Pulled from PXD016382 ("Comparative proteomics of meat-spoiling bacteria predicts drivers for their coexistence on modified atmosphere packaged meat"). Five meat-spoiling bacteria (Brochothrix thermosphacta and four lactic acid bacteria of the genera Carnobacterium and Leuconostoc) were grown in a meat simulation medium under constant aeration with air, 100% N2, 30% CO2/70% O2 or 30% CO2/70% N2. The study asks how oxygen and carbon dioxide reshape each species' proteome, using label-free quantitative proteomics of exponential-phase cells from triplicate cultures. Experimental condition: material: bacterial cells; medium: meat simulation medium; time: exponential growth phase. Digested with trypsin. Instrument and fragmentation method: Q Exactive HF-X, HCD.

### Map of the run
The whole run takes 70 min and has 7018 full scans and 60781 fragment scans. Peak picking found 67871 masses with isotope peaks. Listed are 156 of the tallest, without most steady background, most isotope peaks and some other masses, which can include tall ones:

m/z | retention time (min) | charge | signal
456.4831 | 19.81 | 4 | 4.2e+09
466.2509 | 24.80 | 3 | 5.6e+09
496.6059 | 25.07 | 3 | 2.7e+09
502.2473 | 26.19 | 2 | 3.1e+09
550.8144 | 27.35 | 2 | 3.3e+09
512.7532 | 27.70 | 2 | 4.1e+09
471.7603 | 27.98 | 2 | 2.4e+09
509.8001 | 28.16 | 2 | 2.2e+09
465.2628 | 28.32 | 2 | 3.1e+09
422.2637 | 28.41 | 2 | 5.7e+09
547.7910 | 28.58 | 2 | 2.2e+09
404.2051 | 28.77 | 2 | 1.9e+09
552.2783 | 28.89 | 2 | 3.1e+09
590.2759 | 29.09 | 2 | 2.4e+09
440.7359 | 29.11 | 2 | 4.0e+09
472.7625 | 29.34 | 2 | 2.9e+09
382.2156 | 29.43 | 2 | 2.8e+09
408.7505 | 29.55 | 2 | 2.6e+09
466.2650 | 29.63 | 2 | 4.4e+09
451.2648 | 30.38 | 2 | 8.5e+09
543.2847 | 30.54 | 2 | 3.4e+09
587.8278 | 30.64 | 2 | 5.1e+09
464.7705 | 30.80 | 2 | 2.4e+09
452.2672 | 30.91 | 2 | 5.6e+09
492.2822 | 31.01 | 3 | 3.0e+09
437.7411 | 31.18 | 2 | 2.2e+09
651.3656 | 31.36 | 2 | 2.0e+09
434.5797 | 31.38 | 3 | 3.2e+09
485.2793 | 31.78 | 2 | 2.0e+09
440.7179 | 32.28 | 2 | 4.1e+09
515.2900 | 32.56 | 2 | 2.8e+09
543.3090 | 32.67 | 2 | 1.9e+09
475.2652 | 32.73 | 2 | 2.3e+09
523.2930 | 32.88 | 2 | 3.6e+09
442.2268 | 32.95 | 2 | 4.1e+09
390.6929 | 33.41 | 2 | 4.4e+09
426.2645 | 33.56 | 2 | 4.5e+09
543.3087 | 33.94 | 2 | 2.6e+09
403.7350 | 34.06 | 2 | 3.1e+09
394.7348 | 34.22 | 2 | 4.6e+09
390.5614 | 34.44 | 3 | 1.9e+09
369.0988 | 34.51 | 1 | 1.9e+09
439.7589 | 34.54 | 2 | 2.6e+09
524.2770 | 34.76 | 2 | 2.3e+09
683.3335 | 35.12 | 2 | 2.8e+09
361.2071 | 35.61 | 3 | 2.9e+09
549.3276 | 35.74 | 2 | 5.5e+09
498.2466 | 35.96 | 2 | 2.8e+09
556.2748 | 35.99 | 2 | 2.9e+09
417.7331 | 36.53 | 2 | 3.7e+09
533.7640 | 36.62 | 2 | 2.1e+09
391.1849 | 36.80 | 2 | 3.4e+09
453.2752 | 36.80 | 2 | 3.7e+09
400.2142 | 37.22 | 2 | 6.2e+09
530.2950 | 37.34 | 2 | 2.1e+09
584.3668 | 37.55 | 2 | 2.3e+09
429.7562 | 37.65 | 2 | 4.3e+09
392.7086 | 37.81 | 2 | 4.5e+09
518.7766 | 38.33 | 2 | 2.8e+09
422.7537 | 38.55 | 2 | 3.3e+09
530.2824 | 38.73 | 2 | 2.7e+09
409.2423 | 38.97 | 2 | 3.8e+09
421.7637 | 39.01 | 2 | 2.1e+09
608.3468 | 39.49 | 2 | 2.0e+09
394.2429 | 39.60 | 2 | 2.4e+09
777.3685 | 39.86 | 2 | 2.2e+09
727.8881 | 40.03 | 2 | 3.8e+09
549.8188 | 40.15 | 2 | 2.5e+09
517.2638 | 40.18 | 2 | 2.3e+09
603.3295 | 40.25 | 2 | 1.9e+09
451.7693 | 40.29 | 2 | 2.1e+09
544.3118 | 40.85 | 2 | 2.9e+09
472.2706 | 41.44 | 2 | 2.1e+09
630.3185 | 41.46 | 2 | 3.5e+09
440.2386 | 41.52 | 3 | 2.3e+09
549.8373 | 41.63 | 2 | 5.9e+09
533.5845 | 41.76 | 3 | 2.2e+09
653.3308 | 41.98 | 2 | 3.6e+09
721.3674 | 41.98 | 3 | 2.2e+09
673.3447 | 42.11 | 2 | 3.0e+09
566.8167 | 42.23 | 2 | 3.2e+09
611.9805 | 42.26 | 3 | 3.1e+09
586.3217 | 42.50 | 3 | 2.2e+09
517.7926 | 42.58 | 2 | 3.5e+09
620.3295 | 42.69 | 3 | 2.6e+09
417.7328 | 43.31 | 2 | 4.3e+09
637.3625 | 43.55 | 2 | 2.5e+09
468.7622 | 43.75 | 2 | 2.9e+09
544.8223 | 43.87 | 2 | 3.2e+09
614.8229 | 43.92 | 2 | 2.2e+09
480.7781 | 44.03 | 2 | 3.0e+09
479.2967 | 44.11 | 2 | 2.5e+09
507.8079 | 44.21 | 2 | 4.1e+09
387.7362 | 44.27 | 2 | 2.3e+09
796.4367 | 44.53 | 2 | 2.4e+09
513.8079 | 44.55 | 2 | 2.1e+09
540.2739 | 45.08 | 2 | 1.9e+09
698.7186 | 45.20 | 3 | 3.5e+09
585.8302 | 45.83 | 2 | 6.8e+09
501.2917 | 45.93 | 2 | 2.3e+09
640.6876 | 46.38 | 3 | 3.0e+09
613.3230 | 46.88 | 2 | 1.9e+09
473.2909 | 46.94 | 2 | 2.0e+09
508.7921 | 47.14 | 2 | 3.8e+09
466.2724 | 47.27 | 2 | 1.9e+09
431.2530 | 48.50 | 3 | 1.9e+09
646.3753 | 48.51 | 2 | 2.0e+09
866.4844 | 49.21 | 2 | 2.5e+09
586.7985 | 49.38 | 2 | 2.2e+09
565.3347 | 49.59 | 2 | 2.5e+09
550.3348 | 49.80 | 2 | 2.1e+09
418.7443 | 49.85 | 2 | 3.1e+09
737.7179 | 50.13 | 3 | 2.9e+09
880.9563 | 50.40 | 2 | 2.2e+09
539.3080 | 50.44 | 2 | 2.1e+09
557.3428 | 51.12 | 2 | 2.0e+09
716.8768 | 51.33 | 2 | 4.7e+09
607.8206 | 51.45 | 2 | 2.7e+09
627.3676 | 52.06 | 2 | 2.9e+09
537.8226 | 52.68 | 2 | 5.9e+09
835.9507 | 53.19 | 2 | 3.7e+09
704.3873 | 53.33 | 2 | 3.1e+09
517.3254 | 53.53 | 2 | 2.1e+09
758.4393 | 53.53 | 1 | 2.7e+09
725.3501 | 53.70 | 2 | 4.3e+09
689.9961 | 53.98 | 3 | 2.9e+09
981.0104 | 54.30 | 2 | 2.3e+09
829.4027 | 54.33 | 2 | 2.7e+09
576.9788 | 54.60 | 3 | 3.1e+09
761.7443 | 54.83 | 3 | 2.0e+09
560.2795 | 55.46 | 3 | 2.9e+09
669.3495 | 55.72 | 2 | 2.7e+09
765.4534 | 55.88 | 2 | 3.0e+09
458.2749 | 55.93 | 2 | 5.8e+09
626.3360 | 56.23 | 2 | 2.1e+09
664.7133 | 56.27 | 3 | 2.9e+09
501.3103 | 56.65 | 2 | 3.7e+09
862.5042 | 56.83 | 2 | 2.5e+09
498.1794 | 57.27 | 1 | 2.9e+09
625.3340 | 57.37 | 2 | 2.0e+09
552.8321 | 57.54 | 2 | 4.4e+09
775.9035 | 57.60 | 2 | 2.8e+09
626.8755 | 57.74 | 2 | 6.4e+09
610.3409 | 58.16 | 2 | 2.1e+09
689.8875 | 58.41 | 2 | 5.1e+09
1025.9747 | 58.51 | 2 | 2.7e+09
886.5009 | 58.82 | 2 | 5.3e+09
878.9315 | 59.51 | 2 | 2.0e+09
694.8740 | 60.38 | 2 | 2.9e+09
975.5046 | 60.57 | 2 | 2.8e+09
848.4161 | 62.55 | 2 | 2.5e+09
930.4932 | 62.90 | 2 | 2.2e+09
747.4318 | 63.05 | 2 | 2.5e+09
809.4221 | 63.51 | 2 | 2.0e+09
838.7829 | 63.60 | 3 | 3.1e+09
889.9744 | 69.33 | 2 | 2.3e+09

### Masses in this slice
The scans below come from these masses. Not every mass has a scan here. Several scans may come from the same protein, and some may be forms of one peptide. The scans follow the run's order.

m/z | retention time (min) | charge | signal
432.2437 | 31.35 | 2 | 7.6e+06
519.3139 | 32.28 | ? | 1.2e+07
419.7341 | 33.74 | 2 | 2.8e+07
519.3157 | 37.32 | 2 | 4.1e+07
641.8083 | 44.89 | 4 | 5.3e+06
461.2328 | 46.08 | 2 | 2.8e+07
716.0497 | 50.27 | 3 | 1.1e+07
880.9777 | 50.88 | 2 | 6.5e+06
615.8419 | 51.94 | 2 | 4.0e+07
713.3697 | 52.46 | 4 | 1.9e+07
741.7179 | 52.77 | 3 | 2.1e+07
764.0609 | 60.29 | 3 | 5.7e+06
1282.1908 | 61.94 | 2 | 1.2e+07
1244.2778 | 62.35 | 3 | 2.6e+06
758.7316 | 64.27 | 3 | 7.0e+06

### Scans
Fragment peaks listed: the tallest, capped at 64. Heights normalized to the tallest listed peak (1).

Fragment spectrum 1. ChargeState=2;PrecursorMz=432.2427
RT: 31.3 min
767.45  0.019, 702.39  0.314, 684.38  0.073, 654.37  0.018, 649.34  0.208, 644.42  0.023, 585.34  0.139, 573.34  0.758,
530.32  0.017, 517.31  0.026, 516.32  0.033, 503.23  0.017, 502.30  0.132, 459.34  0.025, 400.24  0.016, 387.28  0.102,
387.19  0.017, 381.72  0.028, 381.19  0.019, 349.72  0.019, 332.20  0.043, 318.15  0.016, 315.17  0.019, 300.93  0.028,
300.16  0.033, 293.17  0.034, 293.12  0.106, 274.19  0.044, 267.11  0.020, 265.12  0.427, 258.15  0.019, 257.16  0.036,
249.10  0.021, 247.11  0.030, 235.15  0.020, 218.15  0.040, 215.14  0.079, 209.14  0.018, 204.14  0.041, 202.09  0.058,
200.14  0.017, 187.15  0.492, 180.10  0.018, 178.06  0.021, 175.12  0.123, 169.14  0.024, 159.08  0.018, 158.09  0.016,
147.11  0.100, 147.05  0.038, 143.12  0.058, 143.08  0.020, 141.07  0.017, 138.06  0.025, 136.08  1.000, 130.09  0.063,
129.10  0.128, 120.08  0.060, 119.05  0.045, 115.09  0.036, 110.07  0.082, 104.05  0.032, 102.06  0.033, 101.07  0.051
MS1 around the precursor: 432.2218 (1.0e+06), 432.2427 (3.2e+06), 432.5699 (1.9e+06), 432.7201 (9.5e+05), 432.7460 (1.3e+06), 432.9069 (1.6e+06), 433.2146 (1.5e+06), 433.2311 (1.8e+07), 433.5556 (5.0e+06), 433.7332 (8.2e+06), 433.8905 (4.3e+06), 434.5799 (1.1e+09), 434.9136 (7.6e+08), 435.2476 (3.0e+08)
Annotation:
immonium M 104.05
y1-H2O 129.10
y1-NH3 130.09
y1 147.11
a2 187.15
y2-H2O 200.14
b2 215.14
y2 218.15
y3-NH3 315.17
internal LM(+15.99)G 318.15
y3 332.20
y7-CH4SO(2+) 349.72
y7(2+) 381.72
parent-CH4SO(2+) 400.24
y5 502.30
y6-CH4SO 585.34
y6 649.34
Match: TLM(+15.99)GLNAK (prob. 99%)
From: ABC transporter ATP-binding protein (KIJ07_01300, A0ABS7V1N6)
Probably co-isolated: YEGEIVR [z=2] - y1 175.12, y2 274.19, b2 293.12, y3 387.28, y4 516.32, y5 573.34, y6 702.39

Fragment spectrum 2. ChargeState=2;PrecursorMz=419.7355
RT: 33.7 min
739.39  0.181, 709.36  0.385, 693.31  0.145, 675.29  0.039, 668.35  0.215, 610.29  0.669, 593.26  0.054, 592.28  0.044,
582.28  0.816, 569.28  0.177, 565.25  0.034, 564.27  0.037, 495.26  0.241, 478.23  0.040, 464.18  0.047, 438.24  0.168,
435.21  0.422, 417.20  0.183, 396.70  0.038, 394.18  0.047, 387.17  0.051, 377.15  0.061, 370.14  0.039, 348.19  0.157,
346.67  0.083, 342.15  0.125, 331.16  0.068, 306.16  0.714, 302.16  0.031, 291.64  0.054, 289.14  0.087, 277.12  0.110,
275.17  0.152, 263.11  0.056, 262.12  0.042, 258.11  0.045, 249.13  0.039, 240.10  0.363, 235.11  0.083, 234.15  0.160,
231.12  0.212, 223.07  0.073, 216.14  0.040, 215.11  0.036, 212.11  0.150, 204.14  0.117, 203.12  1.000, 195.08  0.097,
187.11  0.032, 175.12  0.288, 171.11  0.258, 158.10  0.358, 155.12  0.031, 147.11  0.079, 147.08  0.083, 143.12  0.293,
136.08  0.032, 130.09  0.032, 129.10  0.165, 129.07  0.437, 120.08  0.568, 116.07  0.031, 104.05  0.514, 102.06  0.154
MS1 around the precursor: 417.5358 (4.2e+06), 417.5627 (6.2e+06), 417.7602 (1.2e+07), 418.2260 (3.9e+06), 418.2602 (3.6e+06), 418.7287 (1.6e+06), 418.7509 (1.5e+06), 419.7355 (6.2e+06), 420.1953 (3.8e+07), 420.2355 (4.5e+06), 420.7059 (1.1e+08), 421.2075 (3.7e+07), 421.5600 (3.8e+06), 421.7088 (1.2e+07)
Annotation:
immonium M 104.05
y1-H2O 129.10
y1-NH3 130.09
immonium Y 136.08
a2 143.12
y1 147.11
b2 171.11
y2-NH3 187.11
y2 204.14
y3 275.17
y4 438.24
y5 569.28
y6 668.35
y7 739.39
Match: VAVMYAGK (prob. 99%)
From: ABC transporter ATP-binding protein (KIJ07_01300, A0ABS7V1N6)
Probably co-isolated: MVDFNSK [z=2] - b2 231.12, y2 234.15, y3 348.19, y4 495.26, y5 610.29, y6 709.36

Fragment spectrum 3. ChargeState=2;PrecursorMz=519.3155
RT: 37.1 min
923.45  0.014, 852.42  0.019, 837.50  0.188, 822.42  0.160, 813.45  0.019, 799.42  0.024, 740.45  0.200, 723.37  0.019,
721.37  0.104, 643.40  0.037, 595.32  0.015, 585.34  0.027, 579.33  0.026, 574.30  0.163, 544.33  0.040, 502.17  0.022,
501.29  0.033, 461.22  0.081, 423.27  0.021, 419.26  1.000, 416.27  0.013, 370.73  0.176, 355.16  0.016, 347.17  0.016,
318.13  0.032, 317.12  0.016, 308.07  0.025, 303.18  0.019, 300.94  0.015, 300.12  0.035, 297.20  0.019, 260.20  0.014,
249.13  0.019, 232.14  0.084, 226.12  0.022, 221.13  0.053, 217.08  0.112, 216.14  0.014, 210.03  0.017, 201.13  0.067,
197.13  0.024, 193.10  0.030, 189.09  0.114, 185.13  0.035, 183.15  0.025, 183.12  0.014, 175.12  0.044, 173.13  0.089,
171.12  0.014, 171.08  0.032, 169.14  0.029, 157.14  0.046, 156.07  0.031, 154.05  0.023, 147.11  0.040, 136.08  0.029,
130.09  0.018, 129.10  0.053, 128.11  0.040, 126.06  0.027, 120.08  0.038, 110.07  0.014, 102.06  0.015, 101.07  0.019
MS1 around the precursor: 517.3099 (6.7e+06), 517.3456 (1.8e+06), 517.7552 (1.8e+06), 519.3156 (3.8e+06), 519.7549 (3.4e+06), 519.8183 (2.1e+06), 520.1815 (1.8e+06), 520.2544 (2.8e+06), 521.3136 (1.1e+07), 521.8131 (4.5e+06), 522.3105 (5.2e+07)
Annotation:
immonium Q 101.07
internal PV-CO 169.14
a2 173.13
y1 175.12
b2-H2O 183.12
internal PV 197.13
b2 201.13
y2 303.18
y6(2+) 370.73
y3 416.27
y7(2+) 419.26
y4 544.33
y5 643.40
y6 740.45
y7 837.50
Match: VTPPVQIQR (prob. 99%)
From: ABC transporter ATP-binding protein (KIJ07_01300, A0ABS7V1N6)
Probably co-isolated: SETFLNDGR [z=2] - b2 217.08, y2 232.14, b3 318.13, y3 347.17, y4 461.22, y5 574.30, y6 721.37, y7 822.42

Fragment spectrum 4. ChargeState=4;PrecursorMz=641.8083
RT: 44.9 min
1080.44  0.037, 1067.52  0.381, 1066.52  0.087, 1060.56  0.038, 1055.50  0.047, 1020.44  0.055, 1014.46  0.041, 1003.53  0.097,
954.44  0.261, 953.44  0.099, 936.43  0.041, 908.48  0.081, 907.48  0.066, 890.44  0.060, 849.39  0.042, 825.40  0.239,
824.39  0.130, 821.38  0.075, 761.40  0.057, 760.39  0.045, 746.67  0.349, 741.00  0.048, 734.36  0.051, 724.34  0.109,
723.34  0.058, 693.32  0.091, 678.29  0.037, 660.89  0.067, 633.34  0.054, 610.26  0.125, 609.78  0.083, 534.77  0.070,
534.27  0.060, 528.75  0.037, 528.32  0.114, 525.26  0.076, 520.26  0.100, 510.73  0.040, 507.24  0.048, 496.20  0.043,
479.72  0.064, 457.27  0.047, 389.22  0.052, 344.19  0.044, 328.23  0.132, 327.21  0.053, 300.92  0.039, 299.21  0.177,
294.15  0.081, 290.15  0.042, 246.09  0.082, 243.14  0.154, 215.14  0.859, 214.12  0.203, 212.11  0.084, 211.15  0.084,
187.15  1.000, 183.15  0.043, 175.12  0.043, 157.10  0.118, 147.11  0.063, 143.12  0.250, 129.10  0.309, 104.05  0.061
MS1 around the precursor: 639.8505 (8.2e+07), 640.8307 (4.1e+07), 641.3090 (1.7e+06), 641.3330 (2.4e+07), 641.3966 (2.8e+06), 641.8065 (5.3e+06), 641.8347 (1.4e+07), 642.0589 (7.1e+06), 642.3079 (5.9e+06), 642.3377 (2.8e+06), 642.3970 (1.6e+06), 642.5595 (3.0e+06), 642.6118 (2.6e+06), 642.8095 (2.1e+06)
Annotation:
immonium M 104.05
a2 129.10
b2 157.10
y1 175.12
b3 214.12
internal GGM 246.09
a4 299.21
b4 327.21
y8(2+) 479.72
y5 507.24
y10(2+) 609.78
internal PNAEEH 678.29
y6 693.32
y19(3+) 746.67
y7 821.38
y14(2+) 849.39
y9 1055.50
Match: GVGIPNAEEHINDYPHQWSGGMR (prob. 99%)
From: ABC transporter ATP-binding protein (KIJ07_01300, A0ABS7V1N6)
Probably co-isolated: TLLETLNSDM(+15.99)K [z=2] - y1 147.11, b2 215.14, y2 294.15, b3 328.23, b4 457.27, y6 723.34, y7 824.39, y8 953.44, y9 1066.52

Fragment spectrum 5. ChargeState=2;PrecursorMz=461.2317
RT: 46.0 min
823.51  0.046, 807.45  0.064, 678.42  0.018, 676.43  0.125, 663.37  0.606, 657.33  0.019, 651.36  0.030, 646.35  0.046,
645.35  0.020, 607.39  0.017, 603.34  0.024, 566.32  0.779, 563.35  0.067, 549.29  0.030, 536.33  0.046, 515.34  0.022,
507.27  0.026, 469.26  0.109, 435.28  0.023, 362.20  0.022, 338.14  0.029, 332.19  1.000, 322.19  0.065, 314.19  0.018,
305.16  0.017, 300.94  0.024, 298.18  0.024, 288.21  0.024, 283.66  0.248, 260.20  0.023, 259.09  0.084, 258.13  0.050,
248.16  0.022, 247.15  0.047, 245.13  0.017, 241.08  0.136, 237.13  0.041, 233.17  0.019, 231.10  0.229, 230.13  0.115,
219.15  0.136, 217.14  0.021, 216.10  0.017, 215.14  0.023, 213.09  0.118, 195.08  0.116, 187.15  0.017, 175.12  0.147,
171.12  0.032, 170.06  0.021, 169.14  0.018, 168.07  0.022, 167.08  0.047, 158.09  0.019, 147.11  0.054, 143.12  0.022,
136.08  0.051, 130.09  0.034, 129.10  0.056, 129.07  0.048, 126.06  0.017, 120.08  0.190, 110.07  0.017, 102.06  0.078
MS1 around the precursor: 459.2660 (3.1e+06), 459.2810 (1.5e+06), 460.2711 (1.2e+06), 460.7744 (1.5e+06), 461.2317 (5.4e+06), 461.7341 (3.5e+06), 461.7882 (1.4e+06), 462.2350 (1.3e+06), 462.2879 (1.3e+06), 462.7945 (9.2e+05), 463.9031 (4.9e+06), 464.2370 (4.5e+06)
Annotation:
a1 102.06
immonium F 120.08
y1-NH3 158.09
y1 175.12
internal PF-CO 217.14
a2 231.10
b2-H2O 241.08
internal PF 245.13
b2 259.09
y4(2+) 283.66
y2-NH3 305.16
y2 322.19
y5(2+) 332.19
b3-H2O 338.14
y3 469.26
y4-NH3 549.29
y4 566.32
y5-NH3 646.35
y5 663.37
Match: EEPPFFR (prob. 99%)
From: ABC transporter ATP-binding protein (KIJ07_01300, A0ABS7V1N6)

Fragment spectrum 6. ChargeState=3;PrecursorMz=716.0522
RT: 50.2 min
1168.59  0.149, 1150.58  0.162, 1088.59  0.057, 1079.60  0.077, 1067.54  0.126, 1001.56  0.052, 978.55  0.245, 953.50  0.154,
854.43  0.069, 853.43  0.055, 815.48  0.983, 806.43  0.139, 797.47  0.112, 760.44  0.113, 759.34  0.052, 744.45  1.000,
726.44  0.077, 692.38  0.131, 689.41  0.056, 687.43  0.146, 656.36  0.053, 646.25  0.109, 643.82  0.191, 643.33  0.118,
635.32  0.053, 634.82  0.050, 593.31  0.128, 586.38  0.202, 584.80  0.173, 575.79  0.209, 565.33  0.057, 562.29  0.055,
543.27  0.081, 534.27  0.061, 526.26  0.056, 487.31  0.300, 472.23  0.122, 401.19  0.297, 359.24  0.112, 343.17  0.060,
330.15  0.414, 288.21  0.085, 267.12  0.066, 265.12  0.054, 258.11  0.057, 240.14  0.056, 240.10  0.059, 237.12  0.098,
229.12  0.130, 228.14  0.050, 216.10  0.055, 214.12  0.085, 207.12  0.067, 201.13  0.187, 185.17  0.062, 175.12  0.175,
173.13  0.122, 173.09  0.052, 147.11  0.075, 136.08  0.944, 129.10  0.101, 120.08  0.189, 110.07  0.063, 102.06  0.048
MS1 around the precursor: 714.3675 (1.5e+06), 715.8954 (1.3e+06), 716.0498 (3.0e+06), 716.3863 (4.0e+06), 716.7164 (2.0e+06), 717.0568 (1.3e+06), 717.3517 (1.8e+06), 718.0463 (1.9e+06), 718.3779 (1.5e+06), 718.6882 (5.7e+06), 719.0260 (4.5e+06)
Annotation:
immonium E 102.06
immonium H 110.07
immonium F 120.08
immonium Y 136.08
y1 175.12
a2 201.13
internal VN 214.12
internal NT 216.10
internal NL 228.14
b2 229.12
internal TY-CO 237.12
internal TY 265.12
y2 288.21
b3 343.17
y3 359.24
y4 487.31
b9(2+) 534.27
b10-H2O(2+) 575.79
b10(2+) 584.80
y5 586.38
b5 593.31
y6 687.43
b6 692.38
y7-H2O 726.44
y7 744.45
y8-H2O 797.47
b7 806.43
y8 815.48
b8 953.50
y9 978.55
b9 1067.54
y10 1079.60
b10-H2O 1150.58
b10 1168.59
Match: VENLHVNFNTYAGTVQAIR (prob. 99%)
From: ABC transporter ATP-binding protein (KIJ07_01300, A0ABS7V1N6)

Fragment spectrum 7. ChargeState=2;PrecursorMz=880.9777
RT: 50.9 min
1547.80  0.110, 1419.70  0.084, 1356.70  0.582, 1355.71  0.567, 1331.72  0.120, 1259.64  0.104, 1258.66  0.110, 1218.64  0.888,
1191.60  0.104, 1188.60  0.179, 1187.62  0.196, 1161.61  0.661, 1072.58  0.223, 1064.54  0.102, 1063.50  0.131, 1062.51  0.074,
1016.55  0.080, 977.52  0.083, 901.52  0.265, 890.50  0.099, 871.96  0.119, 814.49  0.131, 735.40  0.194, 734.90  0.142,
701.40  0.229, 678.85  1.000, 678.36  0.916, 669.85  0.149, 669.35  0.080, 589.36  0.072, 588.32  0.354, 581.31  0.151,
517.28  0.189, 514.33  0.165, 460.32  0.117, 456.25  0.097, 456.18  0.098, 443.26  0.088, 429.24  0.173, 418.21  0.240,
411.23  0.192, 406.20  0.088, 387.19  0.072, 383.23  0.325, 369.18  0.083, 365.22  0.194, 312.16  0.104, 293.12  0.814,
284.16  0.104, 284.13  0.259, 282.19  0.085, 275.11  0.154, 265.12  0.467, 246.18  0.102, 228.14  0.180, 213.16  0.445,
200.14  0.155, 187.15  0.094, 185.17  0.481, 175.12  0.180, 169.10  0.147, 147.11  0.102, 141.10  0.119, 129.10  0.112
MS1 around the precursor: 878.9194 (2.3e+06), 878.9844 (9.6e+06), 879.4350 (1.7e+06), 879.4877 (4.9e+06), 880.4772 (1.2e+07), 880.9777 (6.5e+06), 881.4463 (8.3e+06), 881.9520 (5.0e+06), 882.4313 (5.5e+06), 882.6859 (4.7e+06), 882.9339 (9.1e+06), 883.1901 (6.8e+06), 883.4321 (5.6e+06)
Annotation: -
Match: no peptide assigned

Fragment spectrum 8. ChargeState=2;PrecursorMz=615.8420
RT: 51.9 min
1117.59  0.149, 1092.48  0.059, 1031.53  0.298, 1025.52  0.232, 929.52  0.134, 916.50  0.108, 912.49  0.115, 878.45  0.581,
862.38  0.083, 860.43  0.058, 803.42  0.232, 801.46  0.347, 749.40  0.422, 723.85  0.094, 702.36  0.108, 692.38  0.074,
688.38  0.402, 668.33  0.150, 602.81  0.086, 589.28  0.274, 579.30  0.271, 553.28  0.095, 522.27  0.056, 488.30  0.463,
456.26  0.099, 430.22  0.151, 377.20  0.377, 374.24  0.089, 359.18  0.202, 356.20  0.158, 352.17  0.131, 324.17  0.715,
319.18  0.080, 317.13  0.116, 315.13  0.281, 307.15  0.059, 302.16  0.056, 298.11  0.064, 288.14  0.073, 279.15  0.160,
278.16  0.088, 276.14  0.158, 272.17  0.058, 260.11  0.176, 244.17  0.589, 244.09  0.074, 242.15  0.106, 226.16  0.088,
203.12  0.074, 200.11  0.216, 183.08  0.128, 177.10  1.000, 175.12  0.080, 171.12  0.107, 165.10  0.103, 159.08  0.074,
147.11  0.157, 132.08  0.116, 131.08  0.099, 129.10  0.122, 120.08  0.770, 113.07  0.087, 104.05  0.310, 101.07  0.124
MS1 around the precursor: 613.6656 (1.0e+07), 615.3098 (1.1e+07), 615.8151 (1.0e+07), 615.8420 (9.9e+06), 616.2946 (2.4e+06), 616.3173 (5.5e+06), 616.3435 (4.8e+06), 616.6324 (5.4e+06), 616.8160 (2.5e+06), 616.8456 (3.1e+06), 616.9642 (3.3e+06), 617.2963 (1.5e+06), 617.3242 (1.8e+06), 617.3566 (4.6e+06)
Annotation:
immonium Q 101.07
immonium M 104.05
y1-H2O 129.10
y1 147.11
b2 171.12
y2 278.16
b3 302.16
internal GMQ 317.13
b4 430.22
y8-H2O(2+) 456.26
y4 488.30
y9-NH3(2+) 522.27
y6 688.38
y7 801.46
y8-NH3 912.49
y8 929.52
y10 1117.59
Match: IGMQIAEPLMK (prob. 99%)
From: ABC transporter ATP-binding protein (KIJ07_01300, A0ABS7V1N6)

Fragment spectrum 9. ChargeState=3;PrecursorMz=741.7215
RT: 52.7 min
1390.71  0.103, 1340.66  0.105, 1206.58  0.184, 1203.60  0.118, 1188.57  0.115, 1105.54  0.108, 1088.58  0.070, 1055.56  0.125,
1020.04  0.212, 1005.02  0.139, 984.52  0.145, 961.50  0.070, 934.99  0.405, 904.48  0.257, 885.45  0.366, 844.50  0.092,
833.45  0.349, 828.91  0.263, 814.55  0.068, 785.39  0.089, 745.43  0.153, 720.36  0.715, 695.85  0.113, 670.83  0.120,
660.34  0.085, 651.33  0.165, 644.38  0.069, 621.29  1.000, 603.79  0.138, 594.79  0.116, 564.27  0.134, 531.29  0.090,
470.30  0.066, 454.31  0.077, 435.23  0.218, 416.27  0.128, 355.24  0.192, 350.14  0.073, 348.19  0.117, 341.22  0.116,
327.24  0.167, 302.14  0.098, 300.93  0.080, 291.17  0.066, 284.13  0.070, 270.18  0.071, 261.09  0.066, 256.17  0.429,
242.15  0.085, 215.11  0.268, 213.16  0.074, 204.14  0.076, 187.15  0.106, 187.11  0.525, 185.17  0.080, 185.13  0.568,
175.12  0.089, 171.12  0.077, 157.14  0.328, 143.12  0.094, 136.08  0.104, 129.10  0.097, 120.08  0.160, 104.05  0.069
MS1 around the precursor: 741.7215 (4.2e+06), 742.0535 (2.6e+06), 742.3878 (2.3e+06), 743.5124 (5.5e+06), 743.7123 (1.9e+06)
Annotation:
immonium F 120.08
y1-H2O 129.10
internal LA-CO 157.14
internal LA 185.13
internal IV-CO 185.17
a2 187.11
y2 204.14
internal IV 213.16
b2 215.11
internal IVG 270.18
b3-H2O 284.13
y3 291.17
b3 302.14
internal AIVG 341.22
y4 348.19
internal SFD 350.14
y5 435.23
y6 564.27
b11-H2O(2+) 594.79
b11(2+) 603.79
y7 621.29
b12-H2O(2+) 651.33
b12(2+) 660.34
b13(2+) 695.85
y8 720.36
y9 833.45
y10 904.48
y19(2+) 961.50
y20(2+) 1005.02
b10 1105.54
b11-H2O 1188.57
b11 1206.58
b13 1390.71
Match: DVSFDLNKGETLAIVGESGSGK (prob. 99%)
From: ABC transporter ATP-binding protein (KIJ07_01300, A0ABS7V1N6)

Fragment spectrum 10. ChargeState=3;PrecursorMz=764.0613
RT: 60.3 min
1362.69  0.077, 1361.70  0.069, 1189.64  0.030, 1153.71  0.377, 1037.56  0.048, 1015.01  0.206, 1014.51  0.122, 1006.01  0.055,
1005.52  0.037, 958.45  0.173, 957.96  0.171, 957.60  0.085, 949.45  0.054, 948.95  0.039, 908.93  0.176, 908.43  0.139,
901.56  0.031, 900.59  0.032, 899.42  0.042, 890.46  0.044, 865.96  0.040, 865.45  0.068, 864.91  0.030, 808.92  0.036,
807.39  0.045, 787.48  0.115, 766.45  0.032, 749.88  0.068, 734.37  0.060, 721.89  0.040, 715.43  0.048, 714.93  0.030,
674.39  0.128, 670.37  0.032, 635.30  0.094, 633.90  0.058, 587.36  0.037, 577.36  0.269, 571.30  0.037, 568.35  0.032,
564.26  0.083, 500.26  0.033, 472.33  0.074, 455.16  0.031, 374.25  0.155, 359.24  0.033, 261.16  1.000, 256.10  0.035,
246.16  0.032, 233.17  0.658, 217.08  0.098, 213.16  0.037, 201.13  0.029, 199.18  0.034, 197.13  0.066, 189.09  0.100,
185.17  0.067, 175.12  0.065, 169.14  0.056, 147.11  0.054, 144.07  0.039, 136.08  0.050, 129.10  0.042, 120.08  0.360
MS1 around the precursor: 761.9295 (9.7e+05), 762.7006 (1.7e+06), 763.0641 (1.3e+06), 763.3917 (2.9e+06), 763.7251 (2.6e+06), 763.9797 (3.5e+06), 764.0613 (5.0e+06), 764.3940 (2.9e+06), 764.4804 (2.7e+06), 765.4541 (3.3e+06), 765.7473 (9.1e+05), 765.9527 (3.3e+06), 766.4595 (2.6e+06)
Annotation:
immonium F 120.08
y1 175.12
a2 189.09
b2 217.08
b3-H2O 256.10
y5-CH4SO 500.26
y5 564.26
y6-CH4SO 571.30
y6 635.30
y7-CH4SO 670.37
y7 734.37
y15(2+) 808.92
y9 890.46
y20(2+) 1037.56
Match: DTGSSIIFITHDLGVVAGM(+15.99)ANR (prob. 90%)
From: ABC transporter ATP-binding protein (KIJ07_01300, A0ABS7V1N6)

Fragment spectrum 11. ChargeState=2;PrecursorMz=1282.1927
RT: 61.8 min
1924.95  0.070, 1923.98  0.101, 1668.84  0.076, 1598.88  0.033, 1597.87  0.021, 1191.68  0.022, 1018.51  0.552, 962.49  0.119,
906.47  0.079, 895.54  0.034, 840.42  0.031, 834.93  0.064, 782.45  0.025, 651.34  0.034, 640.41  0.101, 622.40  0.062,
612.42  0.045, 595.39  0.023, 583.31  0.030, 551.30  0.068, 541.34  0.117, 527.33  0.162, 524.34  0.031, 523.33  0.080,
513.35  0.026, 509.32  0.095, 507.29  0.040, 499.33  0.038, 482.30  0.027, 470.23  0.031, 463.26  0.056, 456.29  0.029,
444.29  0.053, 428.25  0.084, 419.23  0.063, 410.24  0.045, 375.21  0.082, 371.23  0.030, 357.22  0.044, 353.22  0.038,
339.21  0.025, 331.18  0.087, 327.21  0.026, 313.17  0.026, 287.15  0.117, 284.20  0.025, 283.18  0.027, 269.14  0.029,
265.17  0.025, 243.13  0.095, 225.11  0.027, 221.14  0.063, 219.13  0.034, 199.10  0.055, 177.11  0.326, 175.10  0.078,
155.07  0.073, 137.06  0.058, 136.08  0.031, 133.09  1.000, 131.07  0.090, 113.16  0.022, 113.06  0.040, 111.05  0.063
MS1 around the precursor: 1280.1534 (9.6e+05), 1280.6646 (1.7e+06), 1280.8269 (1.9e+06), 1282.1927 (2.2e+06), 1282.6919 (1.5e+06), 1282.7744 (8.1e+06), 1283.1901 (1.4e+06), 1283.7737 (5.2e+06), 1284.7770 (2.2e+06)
Annotation:
internal LVA 284.20
b4-H2O 339.21
internal SLVA 371.23
b5 456.29
a6 499.33
b6-H2O 509.32
b6 527.33
y5 551.30
b7-H2O 622.40
b7 640.41
internal PPDLLD 651.34
y16(2+) 834.93
b10 895.54
y19(2+) 962.49
y10 1018.51
y16 1668.84
y19 1923.98
Match: VGSLVAIPGTPPDLLDPPTGDAFASR (prob. 60%); alternatively none of these (prob. 40%)
From: ABC transporter ATP-binding protein (KIJ07_01300, A0ABS7V1N6), if the peptide is right

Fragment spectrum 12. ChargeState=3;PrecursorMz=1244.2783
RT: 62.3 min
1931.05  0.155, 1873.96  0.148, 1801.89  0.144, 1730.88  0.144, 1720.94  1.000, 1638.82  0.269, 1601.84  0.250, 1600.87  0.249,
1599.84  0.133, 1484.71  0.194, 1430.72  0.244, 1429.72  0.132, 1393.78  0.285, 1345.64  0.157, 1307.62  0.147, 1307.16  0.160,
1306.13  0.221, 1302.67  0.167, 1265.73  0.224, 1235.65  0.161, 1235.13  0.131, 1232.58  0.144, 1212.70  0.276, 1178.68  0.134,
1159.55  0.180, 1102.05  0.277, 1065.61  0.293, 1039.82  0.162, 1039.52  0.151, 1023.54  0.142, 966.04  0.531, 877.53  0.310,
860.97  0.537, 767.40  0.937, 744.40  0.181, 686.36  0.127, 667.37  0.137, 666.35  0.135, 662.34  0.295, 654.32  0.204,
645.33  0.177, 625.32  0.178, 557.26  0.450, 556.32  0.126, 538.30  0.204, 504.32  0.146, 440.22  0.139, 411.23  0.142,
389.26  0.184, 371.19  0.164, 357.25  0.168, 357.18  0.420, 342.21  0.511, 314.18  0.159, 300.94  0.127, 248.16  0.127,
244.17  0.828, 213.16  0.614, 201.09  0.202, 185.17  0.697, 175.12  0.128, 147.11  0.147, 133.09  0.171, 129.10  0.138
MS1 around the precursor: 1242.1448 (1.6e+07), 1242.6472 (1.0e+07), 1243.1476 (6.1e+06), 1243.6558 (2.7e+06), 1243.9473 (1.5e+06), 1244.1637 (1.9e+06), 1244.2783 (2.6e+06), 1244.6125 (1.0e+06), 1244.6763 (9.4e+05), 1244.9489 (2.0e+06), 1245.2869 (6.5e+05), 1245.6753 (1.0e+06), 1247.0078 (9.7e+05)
Annotation:
y1-H2O 129.10
y1 147.11
a2 185.17
b2 213.16
y2 248.16
b3 342.21
b6-H2O 645.33
y6 662.34
b7-H2O 744.40
y19(2+) 1102.05
y22(2+) 1306.13
y25(2+) 1484.71
Match: IVEYGTVDEIFFNPQHPYTWGLLNSM(+15.99)PTTDTK at M+1 (prob. 70%); alternatively IVEYGTVDEIFFNPQHPYTW(+15.99)GLLNSMPTTDTK at M+1 (prob. 15%); alternatively none of these (prob. 15%)
The doubt is over which residue is modified.
From: ABC transporter ATP-binding protein (KIJ07_01300, A0ABS7V1N6)

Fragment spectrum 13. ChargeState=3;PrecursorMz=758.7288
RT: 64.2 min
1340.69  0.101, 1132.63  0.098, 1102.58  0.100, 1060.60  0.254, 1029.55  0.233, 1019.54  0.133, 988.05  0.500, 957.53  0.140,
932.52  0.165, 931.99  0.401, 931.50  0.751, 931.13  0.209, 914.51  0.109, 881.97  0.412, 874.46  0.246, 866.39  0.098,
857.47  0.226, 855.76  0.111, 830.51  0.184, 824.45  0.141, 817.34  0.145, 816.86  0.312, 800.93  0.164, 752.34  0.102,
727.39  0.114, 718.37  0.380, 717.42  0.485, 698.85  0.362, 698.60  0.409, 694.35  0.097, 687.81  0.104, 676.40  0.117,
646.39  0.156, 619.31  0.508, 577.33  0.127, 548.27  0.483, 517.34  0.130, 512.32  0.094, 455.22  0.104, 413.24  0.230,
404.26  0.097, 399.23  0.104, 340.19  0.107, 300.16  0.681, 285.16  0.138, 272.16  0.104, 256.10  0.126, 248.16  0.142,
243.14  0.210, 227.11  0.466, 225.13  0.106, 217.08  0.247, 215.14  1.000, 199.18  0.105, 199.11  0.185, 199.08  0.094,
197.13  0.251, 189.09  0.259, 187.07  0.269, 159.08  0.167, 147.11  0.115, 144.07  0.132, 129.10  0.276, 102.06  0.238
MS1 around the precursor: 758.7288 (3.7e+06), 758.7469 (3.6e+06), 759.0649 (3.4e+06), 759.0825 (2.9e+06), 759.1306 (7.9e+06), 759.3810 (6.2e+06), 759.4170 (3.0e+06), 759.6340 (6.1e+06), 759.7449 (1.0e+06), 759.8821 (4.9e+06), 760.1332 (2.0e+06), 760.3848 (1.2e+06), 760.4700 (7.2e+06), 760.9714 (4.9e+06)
Compared with scan 10, the neutral mass is about 16.00 Da lighter. Recurring here: scan 10's b2. Moved by the same mass, divided by the ion's charge: scan 10's y5 to 548.27, y6 to 619.31, y7 to 718.37, y9 to 874.46, y15(2+) to 800.93.
Annotation:
a2 189.09
b2-H2O 199.08
b2 217.08
b3-H2O 256.10
y5 548.27
y6 619.31
y7 718.37
y14(2+) 727.39
y15(2+) 800.93
y16(2+) 857.47
y9 874.46
y18(2+) 957.53
y20(2+) 1029.55
y11 1102.58
y13 1340.69
Match: DTGSSIIFITHDLGVVAGMANR (prob. 90%)
From: ABC transporter ATP-binding protein (KIJ07_01300, A0ABS7V1N6)

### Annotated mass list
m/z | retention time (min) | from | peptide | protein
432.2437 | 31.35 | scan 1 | TLM(+15.99)GLNAK | ABC transporter ATP-binding protein (A0ABS7V1N6)
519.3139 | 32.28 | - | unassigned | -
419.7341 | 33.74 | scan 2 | VAVMYAGK | ABC transporter ATP-binding protein (A0ABS7V1N6)
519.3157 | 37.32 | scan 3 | VTPPVQIQR | ABC transporter ATP-binding protein (A0ABS7V1N6)
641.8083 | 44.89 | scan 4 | GVGIPNAEEHINDYPHQWSGGMR | ABC transporter ATP-binding protein (A0ABS7V1N6)
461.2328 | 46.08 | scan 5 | EEPPFFR | ABC transporter ATP-binding protein (A0ABS7V1N6)
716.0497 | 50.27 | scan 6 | VENLHVNFNTYAGTVQAIR | ABC transporter ATP-binding protein (A0ABS7V1N6)
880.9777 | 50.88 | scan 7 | unassigned | -
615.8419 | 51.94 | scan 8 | IGMQIAEPLMK | ABC transporter ATP-binding protein (A0ABS7V1N6)
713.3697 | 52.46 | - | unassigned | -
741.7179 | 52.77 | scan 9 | DVSFDLNKGETLAIVGESGSGK | ABC transporter ATP-binding protein (A0ABS7V1N6)
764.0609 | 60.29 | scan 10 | DTGSSIIFITHDLGVVAGM(+15.99)ANR | ABC transporter ATP-binding protein (A0ABS7V1N6)
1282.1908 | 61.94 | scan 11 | VGSLVAIPGTPPDLLDPPTGDAFASR (uncertain) | ABC transporter ATP-binding protein (A0ABS7V1N6), if the peptide is right
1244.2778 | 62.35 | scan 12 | IVEYGTVDEIFFNPQHPYTWGLLNSM(+15.99)PTTDTK at M+1 (site uncertain) | ABC transporter ATP-binding protein (A0ABS7V1N6)
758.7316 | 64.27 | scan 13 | DTGSSIIFITHDLGVVAGMANR | ABC transporter ATP-binding protein (A0ABS7V1N6)

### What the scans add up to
- Scans 1, 2, 3, 4, 5, 6, 8, 9, 10, 12 and 13: 10 peptides of ABC transporter ATP-binding protein (KIJ07_01300, A0ABS7V1N6). These scans cover residues 8-48, 54-61, 111-121, 140-162, 205-266, 303-309 and 328-336 of its 351 residues. Scan 11 may belong here too.